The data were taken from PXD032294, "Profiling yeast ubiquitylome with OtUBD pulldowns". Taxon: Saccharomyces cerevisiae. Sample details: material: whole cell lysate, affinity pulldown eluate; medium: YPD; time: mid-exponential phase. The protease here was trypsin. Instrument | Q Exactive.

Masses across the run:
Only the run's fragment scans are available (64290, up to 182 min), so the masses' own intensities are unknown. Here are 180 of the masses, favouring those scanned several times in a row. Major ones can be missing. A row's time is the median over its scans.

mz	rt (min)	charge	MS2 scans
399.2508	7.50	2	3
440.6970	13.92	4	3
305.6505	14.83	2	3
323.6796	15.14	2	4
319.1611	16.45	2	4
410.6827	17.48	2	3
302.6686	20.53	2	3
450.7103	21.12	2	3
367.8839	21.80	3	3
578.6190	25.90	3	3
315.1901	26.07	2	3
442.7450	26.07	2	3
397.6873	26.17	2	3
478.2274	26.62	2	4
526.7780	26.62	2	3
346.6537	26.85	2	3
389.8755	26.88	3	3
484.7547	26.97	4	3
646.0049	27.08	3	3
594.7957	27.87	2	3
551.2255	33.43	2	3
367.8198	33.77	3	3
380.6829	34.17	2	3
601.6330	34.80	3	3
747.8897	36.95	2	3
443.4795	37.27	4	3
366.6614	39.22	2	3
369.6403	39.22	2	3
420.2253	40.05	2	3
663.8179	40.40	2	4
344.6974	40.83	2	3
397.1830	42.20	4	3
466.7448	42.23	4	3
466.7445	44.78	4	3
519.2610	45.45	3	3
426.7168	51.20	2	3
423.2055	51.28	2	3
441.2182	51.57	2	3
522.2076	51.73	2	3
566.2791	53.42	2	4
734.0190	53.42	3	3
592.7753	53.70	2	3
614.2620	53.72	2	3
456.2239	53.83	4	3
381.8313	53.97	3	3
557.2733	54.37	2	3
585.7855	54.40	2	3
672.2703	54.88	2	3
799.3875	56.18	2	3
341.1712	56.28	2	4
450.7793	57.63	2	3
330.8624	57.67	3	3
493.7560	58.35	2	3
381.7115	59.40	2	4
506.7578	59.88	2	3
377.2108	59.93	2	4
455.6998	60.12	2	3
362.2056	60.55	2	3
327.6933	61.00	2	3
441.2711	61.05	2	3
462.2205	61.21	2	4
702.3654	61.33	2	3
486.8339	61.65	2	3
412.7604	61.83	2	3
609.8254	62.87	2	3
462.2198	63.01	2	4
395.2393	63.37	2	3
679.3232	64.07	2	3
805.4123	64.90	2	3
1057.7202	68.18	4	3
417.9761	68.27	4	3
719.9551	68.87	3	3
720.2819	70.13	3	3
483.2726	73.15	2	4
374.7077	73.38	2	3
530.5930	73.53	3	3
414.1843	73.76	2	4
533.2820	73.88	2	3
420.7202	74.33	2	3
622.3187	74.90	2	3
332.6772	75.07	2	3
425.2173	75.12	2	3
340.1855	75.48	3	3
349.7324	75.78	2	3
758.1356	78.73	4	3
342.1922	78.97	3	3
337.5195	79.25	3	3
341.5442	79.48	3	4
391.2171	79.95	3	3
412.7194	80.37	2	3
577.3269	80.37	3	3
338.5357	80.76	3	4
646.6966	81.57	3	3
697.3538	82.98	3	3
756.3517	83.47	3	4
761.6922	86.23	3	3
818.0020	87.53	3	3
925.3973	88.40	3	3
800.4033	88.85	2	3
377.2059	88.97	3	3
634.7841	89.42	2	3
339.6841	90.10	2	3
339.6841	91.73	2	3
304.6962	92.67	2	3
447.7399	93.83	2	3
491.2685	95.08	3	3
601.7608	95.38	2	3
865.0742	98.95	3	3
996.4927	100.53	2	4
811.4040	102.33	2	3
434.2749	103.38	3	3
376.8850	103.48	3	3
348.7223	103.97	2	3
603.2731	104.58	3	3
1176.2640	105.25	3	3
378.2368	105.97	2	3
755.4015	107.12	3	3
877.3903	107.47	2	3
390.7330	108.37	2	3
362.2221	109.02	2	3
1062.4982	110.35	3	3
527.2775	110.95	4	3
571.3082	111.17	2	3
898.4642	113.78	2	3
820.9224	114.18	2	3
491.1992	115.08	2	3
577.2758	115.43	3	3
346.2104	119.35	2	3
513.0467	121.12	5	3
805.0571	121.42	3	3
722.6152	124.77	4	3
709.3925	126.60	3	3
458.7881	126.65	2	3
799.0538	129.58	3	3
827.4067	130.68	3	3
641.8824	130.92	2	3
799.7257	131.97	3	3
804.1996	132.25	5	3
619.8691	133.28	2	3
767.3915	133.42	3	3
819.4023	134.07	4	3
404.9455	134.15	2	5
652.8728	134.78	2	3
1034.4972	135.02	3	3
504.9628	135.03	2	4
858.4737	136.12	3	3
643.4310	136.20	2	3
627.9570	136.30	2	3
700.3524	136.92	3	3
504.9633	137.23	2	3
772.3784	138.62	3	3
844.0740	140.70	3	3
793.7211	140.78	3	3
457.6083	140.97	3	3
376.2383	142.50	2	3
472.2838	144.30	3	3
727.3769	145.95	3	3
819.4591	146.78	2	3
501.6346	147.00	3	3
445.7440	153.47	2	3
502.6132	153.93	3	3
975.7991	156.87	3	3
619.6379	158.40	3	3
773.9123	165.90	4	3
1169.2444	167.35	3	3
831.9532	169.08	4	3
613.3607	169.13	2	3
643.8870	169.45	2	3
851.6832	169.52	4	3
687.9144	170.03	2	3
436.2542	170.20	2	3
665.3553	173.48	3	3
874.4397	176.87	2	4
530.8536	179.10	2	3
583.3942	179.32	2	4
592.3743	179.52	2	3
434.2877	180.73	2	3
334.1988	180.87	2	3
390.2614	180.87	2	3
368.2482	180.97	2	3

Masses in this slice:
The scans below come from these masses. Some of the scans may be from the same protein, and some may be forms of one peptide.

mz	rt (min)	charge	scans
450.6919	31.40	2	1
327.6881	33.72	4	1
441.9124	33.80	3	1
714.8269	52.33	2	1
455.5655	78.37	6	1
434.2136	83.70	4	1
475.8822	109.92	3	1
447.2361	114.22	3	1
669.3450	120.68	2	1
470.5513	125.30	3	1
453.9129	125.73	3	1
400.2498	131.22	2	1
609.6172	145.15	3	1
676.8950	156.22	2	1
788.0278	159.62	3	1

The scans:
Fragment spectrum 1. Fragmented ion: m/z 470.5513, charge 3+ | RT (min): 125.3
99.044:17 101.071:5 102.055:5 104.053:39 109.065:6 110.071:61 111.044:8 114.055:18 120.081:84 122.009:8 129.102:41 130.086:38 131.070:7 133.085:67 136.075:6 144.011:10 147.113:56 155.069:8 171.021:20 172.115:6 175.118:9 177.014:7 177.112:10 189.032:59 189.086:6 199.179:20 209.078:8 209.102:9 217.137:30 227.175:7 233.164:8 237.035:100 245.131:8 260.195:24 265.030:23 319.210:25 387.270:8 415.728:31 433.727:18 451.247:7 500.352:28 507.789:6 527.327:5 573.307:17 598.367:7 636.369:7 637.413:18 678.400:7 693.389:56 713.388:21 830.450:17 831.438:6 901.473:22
Best hit: DC[Methylthio]MIAHGAASFLK
Match confidence: near certain
Source protein: DNA-directed RNA polymerase II subunit RPB2 (RPB2, P08518)
Ions assigned: {"Imm-M": 104.053, "Imm-H": 110.071, "Imm-F": 120.081, "y1-18": 129.102, "y1-17": 130.086, "y1": 147.113, "int AH": 209.102, "int MI-28": 217.137, "a2": 237.035, "int MI": 245.131, "y2": 260.195, "b2": 265.030, "y8(2+)": 415.728, "y9(2+)": 451.247, "y10(2+)": 507.789, "y11(2+)": 573.307, "y6": 636.369, "y7": 693.389, "y8": 830.450}

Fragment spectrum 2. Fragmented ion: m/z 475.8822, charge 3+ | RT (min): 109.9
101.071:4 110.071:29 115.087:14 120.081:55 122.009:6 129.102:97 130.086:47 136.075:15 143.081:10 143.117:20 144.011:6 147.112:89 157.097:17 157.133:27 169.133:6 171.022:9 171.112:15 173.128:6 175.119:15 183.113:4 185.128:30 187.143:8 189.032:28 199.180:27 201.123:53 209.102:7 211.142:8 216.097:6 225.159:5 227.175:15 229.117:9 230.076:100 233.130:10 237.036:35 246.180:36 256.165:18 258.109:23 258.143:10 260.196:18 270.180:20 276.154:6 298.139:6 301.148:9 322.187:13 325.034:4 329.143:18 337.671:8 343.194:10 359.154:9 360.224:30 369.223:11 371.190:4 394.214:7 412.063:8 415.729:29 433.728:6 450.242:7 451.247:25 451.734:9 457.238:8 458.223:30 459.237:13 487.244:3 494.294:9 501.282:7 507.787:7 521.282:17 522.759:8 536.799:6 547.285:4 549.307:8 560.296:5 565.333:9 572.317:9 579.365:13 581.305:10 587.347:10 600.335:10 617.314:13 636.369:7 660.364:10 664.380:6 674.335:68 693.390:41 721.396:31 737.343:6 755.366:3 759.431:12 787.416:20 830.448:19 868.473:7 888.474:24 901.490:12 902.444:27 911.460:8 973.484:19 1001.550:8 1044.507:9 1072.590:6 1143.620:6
Against scan 1, this peptide measures about 15.99 Da heavier. The peaks in common include scan 1's y1, y2, y6, y7, y8, y8(2+), y9(2+) and y10(2+). Shifted by that mass, divided by the ion's charge: scan 1's y11(2+) to 581.305.
Best hit: DC[Methylthio]M[Oxidation]IAHGAASFLK
Match confidence: near certain
Source protein: DNA-directed RNA polymerase II subunit RPB2 (RPB2, P08518)
Ions assigned: {"Imm-H": 110.071, "Imm-F": 120.081, "y1-18": 129.102, "y1-17": 130.086, "y1": 147.112, "a2": 237.036, "y2": 260.196, "int IAH": 322.187, "b3": 412.063, "y8(2+)": 415.729, "y9(2+)": 451.247, "y4": 494.294, "y10(2+)": 507.787, "y11-64(2+)": 549.307, "y5": 565.333, "y11(2+)": 581.305, "y6": 636.369, "y7": 693.390, "y8": 830.448, "y9": 901.490}

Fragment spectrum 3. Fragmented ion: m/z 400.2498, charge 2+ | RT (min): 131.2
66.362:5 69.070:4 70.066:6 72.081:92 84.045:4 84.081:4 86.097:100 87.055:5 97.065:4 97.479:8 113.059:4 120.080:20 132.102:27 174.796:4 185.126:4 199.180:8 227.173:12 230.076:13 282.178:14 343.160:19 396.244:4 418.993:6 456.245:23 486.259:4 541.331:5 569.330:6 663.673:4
Best hit: LIDNIVI
Match confidence: very likely
Source protein: Pantoate--beta-alanine ligase (PAN6, P40459)
Ions assigned: {"Imm-V": 72.081, "Imm-L/I": 86.097, "Imm-N": 87.055, "y1": 132.102, "a2": 199.180, "b2": 227.173, "int DN": 230.076, "int IDN": 343.160, "b4": 456.245, "a5": 541.331, "b5": 569.330}

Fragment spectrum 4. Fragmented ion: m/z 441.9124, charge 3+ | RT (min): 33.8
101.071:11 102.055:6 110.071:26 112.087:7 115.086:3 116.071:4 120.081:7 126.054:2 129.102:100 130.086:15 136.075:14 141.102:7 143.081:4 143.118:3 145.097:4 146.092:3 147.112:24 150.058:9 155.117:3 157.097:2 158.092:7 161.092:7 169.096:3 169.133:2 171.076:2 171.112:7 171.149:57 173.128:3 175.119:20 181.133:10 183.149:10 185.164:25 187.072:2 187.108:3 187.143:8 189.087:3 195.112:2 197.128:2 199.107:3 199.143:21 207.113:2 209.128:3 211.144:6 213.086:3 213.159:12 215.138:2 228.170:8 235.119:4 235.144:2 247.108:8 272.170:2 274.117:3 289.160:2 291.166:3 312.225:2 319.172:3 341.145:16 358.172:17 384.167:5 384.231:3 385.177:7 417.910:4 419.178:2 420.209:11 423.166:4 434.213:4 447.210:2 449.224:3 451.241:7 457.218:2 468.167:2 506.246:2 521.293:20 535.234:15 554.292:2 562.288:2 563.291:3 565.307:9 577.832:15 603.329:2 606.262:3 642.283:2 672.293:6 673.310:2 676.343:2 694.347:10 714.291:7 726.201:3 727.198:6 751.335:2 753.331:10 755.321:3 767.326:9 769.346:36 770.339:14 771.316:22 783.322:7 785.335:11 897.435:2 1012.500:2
Best hit: not identified

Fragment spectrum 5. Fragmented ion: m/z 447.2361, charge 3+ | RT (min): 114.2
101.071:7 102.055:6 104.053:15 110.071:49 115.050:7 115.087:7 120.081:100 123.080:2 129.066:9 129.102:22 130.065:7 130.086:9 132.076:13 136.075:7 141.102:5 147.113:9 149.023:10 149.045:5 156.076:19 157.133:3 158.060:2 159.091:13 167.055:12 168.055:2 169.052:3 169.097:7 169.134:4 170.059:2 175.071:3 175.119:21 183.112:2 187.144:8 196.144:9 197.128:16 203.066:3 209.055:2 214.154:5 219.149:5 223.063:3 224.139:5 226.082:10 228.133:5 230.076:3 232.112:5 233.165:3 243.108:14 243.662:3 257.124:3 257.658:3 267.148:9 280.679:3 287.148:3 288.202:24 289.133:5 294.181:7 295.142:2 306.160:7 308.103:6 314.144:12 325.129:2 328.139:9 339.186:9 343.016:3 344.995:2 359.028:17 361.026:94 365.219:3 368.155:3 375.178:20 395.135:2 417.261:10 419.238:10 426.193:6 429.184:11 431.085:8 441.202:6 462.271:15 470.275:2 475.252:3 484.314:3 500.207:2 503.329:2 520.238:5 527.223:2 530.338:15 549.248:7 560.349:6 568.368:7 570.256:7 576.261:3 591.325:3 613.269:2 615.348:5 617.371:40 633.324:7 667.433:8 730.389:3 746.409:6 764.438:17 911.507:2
Best hit: NQWFFSK[GG]LR
Match confidence: very likely
Source protein: Large ribosomal subunit protein eL27A (RPL27A, P0C2H6) (or a close relative)
Ions assigned: {"Imm-Q": 101.071, "Imm-F": 120.081, "Imm-W": 159.091, "y1": 175.119, "b2-17": 226.082, "b2": 243.108, "y2": 288.202, "b3": 429.184, "y3": 530.338, "y4": 617.371, "y5": 764.438, "y6": 911.507}

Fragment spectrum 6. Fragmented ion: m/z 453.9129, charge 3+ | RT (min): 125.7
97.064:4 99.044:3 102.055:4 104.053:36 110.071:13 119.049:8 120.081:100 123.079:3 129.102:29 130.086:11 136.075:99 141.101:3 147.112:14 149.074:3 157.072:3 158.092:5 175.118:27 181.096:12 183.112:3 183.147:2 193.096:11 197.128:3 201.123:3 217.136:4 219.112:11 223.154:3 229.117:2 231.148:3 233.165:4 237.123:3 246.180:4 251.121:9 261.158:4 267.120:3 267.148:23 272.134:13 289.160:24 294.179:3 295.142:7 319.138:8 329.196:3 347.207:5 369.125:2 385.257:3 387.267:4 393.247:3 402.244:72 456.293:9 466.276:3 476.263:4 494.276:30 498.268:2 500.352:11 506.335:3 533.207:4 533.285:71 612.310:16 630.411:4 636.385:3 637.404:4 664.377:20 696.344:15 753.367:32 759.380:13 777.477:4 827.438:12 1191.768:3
Best hit: KAFFLGYMINR
Match confidence: near certain
Source protein: DNA-directed RNA polymerase II subunit RPB2 (RPB2, P08518)
Ions assigned: {"Imm-M": 104.053, "Imm-F": 120.081, "Imm-Y": 136.075, "y1-17": 158.092, "y1": 175.118, "b2-17": 183.112, "int AF": 219.112, "int FL-28": 233.165, "int FL": 261.158, "y4(2+)": 267.148, "y2-17": 272.134, "y2": 289.160, "int FF": 295.142, "b3-18": 329.196, "b3": 347.207, "y3": 402.244, "a4": 466.276, "b4-18": 476.263, "b4": 494.276, "y4": 533.285, "a6": 636.385, "b6": 664.377, "y5": 696.344, "y6": 753.367, "b7": 827.438}

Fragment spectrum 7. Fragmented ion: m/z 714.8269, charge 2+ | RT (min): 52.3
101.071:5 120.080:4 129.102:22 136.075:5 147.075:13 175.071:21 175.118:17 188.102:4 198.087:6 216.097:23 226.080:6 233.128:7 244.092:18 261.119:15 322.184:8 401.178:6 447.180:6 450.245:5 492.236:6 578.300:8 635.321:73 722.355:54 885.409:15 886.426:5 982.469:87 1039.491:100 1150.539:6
Best hit: SSSQGPYSGGAQFR
Match confidence: near certain
Source protein: ER-derived vesicles protein ERV29 (ERV29, P53337)
Ions assigned: {"Imm-Q": 101.071, "Imm-F": 120.080, "Imm-Y": 136.075, "a2": 147.075, "b2": 175.071, "y1": 175.118, "int SQ-28": 188.102, "int SQ-18": 198.087, "int SQ": 216.097, "int PY-28": 233.128, "b3-18": 244.092, "int PY": 261.119, "y2": 322.184, "b5": 447.180, "y3": 450.245, "y5": 578.300, "y6": 635.321, "y7": 722.355, "y8": 885.409, "y9": 982.469, "y10": 1039.491}

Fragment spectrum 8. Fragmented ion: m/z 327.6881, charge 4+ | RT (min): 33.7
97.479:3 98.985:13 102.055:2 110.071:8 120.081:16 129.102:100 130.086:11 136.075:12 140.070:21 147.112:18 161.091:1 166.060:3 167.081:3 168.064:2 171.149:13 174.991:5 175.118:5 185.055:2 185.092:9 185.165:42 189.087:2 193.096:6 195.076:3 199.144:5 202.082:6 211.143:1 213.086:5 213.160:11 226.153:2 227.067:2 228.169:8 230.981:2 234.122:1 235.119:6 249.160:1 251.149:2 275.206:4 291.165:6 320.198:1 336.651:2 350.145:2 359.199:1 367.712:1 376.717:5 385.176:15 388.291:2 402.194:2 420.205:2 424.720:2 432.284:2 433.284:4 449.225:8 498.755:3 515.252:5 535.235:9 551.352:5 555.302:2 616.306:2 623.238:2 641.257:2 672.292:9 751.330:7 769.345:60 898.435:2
Best hit: VVIVKPHDEGSK
Match confidence: near certain
Source protein: Large ribosomal subunit protein eL27A (RPL27A, P0C2H6) (or a close relative)
Ions assigned: {"Imm-E": 102.055, "Imm-H": 110.071, "y1-18": 129.102, "y1-17": 130.086, "y1": 147.112, "a2": 171.149, "b2": 199.144, "y3": 291.165, "y6(2+)": 336.651, "int PHD": 350.145, "y7(2+)": 385.176, "y4-18": 402.194, "y4": 420.205, "y8(2+)": 449.225, "y9(2+)": 498.755, "y5": 535.235, "y10(2+)": 555.302, "int PHDEGS": 623.238, "y6": 672.292, "y7-18": 751.330, "y7": 769.345}

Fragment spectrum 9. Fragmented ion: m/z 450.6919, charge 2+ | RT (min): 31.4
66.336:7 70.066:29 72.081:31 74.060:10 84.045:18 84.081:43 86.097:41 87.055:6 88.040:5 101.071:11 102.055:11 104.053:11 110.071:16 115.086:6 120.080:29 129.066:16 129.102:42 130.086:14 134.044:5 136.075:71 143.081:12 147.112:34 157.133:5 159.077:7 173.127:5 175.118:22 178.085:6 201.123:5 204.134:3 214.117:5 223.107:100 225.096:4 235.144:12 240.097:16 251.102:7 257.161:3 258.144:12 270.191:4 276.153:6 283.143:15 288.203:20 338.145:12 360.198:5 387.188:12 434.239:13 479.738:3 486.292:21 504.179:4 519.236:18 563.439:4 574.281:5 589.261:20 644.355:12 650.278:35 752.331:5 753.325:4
Best hit: SYMDQEK
Match confidence: very likely
Source protein: DNA-directed RNA polymerase II subunit RPB2 (RPB2, P08518)
Ions assigned: {"Imm-E-18": 84.045, "Imm-K-17": 84.081, "Imm-D": 88.040, "Imm-Q": 101.071, "Imm-E": 102.055, "Imm-M": 104.053, "y1-18": 129.102, "y1-17": 130.086, "Imm-Y": 136.075, "y1": 147.112, "a2": 223.107, "b2": 251.102, "y2-18": 258.144, "y2": 276.153, "y3-17": 387.188, "y4": 519.236, "y5": 650.278}

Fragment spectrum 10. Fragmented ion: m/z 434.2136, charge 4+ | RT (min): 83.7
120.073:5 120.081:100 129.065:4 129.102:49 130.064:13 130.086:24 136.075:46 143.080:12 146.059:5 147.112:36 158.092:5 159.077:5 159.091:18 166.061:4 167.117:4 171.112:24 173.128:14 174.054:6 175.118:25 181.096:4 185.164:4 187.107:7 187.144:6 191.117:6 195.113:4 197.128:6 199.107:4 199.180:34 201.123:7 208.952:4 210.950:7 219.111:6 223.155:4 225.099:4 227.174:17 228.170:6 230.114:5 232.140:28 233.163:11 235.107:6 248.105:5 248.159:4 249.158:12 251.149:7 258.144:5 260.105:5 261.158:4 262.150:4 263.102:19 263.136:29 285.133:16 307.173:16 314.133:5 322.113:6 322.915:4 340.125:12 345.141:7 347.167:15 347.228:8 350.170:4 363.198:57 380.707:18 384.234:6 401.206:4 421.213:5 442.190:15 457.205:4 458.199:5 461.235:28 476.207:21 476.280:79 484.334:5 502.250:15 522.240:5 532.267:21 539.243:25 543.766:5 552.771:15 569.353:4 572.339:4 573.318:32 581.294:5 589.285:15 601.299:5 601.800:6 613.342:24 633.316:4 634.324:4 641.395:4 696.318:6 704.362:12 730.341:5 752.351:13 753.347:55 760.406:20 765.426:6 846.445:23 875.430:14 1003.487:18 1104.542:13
Best hit: VKNWYDSHMPESLK
Match confidence: near certain
Source protein: Phosphomevalonate kinase (ERG8, P24521)
Ions assigned: {"y1-18": 129.102, "y1-17": 130.086, "Imm-Y": 136.075, "y1": 147.112, "Imm-W": 159.091, "b2": 228.170, "y3": 347.228, "y7(2+)": 421.213, "y9(2+)": 522.240, "y5": 573.318, "y6": 704.362}

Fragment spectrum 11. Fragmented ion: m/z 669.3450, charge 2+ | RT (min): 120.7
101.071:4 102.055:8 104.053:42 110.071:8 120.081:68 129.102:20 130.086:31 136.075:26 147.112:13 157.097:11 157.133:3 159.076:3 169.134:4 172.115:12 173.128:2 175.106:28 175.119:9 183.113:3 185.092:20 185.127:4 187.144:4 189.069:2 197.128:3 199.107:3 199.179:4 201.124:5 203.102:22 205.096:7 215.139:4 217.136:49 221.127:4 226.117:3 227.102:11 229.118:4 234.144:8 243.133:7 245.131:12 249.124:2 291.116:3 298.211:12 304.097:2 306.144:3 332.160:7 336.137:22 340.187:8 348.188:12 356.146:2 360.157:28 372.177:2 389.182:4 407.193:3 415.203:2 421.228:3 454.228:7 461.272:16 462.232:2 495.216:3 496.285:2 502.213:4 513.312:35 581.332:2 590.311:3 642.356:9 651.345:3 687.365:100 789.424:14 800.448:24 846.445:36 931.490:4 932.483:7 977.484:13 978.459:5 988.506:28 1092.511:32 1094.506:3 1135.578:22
Best hit: TTFGMLPELNSK
Match confidence: near certain
Source protein: ER-derived vesicles protein ERV29 (ERV29, P53337)
Ions assigned: {"Imm-E": 102.055, "Imm-M": 104.053, "Imm-F": 120.081, "y1-18": 129.102, "y1-17": 130.086, "y1": 147.112, "a2": 175.106, "b2-18": 185.092, "int GM": 189.069, "int PE-28": 199.107, "b2": 203.102, "int FG": 205.096, "int EL-28": 215.139, "int ML-28": 217.136, "int TF-28": 221.127, "int PE": 227.102, "y2": 234.144, "int EL": 243.133, "int ML": 245.131, "int TF": 249.124, "int TFG": 306.144, "b3-18": 332.160, "int FGM": 336.137, "int LPE": 340.187, "y3": 348.188, "b4-18": 389.182, "b4": 407.193, "int PELN": 454.228, "y4": 461.272, "y5": 590.311, "y6": 687.365, "y7": 800.448, "y8": 931.490, "y9": 988.506, "y10": 1135.578}

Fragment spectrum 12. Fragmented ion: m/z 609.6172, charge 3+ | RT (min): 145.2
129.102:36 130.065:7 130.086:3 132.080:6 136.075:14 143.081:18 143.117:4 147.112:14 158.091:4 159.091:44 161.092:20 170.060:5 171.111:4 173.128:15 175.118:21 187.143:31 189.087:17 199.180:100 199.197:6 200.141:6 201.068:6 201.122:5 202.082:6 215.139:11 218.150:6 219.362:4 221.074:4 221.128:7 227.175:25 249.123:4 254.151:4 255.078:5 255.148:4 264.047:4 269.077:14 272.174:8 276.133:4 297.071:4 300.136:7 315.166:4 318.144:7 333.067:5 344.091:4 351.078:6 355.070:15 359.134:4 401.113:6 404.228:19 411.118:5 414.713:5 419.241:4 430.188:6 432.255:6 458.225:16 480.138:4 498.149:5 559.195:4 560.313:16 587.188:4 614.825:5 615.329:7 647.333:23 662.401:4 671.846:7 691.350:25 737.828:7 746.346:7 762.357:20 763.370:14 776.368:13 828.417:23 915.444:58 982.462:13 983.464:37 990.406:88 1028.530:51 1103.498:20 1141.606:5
Best hit: STFC[Methylthio]NSIISHMQTVGR
Match confidence: near certain
Source protein: GPN-loop GTPase 3 (GPN3, Q06543)
Ions assigned: {"y1-17": 158.091, "a2": 161.092, "y1": 175.118, "b2": 189.087, "int NSI": 315.166, "b3-18": 318.144, "int C[Methylthio]NS-18": 333.067, "int C[Methylthio]NS": 351.078, "y7(2+)": 414.713, "y4": 432.255, "y8(2+)": 458.225, "int FC[Methylthio]NS": 498.149, "y5": 560.313, "y11(2+)": 614.825, "y11(2+) 13C": 615.329, "y12(2+)": 671.846, "y6": 691.350, "y13-17(2+)": 737.828, "y13(2+)": 746.346, "y7": 828.417, "y8": 915.444, "y9": 1028.530, "y10": 1141.606}

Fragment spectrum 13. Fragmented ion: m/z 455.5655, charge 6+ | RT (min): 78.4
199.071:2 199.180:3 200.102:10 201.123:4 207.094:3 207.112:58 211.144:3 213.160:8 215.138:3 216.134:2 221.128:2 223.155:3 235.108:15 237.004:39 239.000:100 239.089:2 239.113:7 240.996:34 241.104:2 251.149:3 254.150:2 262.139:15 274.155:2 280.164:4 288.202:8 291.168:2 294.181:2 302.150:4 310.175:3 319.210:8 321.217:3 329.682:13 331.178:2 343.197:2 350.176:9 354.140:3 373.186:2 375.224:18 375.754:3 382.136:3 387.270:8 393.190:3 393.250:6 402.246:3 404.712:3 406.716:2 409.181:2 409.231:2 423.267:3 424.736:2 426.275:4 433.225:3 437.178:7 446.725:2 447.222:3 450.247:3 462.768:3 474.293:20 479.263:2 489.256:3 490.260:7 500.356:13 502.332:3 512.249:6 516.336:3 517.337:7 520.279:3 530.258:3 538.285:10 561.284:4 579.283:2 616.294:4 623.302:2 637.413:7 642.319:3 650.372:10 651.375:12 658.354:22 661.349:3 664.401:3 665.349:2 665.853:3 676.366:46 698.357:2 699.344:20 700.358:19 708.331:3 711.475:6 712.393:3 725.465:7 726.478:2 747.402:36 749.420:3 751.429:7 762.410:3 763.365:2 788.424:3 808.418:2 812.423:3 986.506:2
Best hit: AQSKPHVGDENVHHYQLHIDLYK
Match confidence: very likely
Source protein: Co-chaperone protein SBA1 (SBA1, P28707)
Ions assigned: {"b2": 200.102, "y2": 310.175, "y4-18": 520.279, "y4": 538.285, "y5": 651.375, "y10(2+)": 665.349, "y10(2+) 13C": 665.853, "y6": 788.424}

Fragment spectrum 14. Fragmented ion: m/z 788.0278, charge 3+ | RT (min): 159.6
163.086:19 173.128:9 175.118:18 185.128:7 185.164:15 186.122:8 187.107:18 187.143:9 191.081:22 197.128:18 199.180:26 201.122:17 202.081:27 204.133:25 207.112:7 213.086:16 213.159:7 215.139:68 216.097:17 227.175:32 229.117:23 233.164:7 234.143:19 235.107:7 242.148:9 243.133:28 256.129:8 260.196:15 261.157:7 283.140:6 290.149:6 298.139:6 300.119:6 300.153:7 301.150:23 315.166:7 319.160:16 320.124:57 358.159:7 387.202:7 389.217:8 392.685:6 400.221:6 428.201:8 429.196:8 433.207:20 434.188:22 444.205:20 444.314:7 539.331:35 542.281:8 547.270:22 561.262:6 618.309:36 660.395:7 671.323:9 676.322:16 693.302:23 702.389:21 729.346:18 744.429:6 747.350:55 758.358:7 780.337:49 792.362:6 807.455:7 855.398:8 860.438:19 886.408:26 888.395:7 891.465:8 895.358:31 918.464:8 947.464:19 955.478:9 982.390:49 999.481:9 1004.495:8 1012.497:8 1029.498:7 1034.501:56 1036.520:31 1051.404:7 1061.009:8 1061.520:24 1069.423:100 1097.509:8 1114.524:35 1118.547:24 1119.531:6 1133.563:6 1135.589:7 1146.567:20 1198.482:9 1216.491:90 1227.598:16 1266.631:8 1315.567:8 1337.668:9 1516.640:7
Best hit: GDFIQSVVSNVFSSDSSNEESK
Match confidence: near certain
Source protein: Protein DOP1 (DOP1, Q03921)
Ions assigned: {"y2": 234.143, "int VSN-18": 283.140, "int VSN": 301.150, "int QSV": 315.166, "b3": 320.124, "int FIQ": 389.217, "b4": 433.207, "b5": 561.262, "y6": 693.302, "b7-18": 729.346, "y7": 780.337, "y8": 895.358, "y9": 982.390, "b10-18": 1029.498, "y10-18": 1051.404, "y10": 1069.423, "b11": 1146.567, "y11-18": 1198.482, "y11": 1216.491, "y12": 1315.567, "y14": 1516.640}

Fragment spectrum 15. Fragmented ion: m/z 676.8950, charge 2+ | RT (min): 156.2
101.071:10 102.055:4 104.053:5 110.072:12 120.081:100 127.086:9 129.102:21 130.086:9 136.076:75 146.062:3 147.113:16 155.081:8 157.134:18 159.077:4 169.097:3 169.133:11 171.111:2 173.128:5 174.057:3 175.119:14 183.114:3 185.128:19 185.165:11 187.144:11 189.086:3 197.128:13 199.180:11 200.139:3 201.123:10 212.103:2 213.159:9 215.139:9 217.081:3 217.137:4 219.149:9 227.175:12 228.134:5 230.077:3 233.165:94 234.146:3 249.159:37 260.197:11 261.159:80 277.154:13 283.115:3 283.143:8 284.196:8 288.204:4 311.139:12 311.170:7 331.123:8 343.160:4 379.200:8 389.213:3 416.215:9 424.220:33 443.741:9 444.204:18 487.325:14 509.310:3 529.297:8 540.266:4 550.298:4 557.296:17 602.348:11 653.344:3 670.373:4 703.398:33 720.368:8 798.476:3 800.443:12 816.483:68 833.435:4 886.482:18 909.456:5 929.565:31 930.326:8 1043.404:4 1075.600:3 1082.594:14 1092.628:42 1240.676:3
Best hit: LFYILTDNILK
Match confidence: near certain
Source protein: Protein DOP1 (DOP1, Q03921)
Ions assigned: {"Imm-F": 120.081, "y1-18": 129.102, "y1-17": 130.086, "Imm-Y": 136.076, "y1": 147.113, "int LT-28": 187.144, "int TD-28": 189.086, "int LT-18": 197.128, "int IL-28": 199.180, "int NI-28": 200.139, "int LT": 215.139, "int TD": 217.081, "int IL": 227.175, "int NI": 228.134, "int DN": 230.077, "a2": 233.165, "int YI-28": 249.159, "y2": 260.197, "b2": 261.159, "int YI": 277.154, "int FY-28": 283.143, "int FY": 311.139, "int TDN": 331.123, "int DNI": 343.160, "b3": 424.220, "y4": 487.325, "y5": 602.348, "y6": 703.398, "y7-18": 798.476, "y7": 816.483, "y8": 929.565, "y9": 1092.628}

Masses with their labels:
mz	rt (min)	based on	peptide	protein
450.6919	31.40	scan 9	SYMDQEK	RPB2
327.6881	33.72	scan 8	VVIVKPHDEGSK	RPL27A (or a close relative)
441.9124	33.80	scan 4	unlabelled	-
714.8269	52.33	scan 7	SSSQGPYSGGAQFR	ERV29
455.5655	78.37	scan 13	AQSKPHVGDENVHHYQLHIDLYK	SBA1
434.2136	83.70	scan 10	VKNWYDSHMPESLK	ERG8
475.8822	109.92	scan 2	DC[Methylthio]M[Oxidation]IAHGAASFLK	RPB2
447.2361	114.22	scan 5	NQWFFSK[GG]LR	RPL27A (or a close relative)
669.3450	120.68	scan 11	TTFGMLPELNSK	ERV29
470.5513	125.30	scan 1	DC[Methylthio]MIAHGAASFLK	RPB2
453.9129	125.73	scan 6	KAFFLGYMINR	RPB2
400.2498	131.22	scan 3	LIDNIVI	PAN6
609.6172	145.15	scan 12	STFC[Methylthio]NSIISHMQTVGR	GPN3
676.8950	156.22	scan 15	LFYILTDNILK	DOP1
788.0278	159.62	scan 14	GDFIQSVVSNVFSSDSSNEESK	DOP1

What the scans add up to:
- Scans 1, 2, 6 and 9: 3 peptides of DNA-directed RNA polymerase II subunit RPB2 (RPB2, P08518). These scans cover residues 374-384, 858-864 and 1136-1148 of its 1224 residues.
- Scans 5 and 8: 2 peptides of Large ribosomal subunit protein eL27A (RPL27A, P0C2H6). These scans cover residues 23-34 and 127-135 of its 136 residues. Each could also come from a close relative.
- Scans 7 and 11: 2 peptides of ER-derived vesicles protein ERV29 (ERV29, P53337). These scans cover residues 16-29 and 185-196 of its 310 residues.
- Scans 14 and 15: 2 peptides of Protein DOP1 (DOP1, Q03921). These scans cover residues 807-817 and 1079-1100 of its 1698 residues.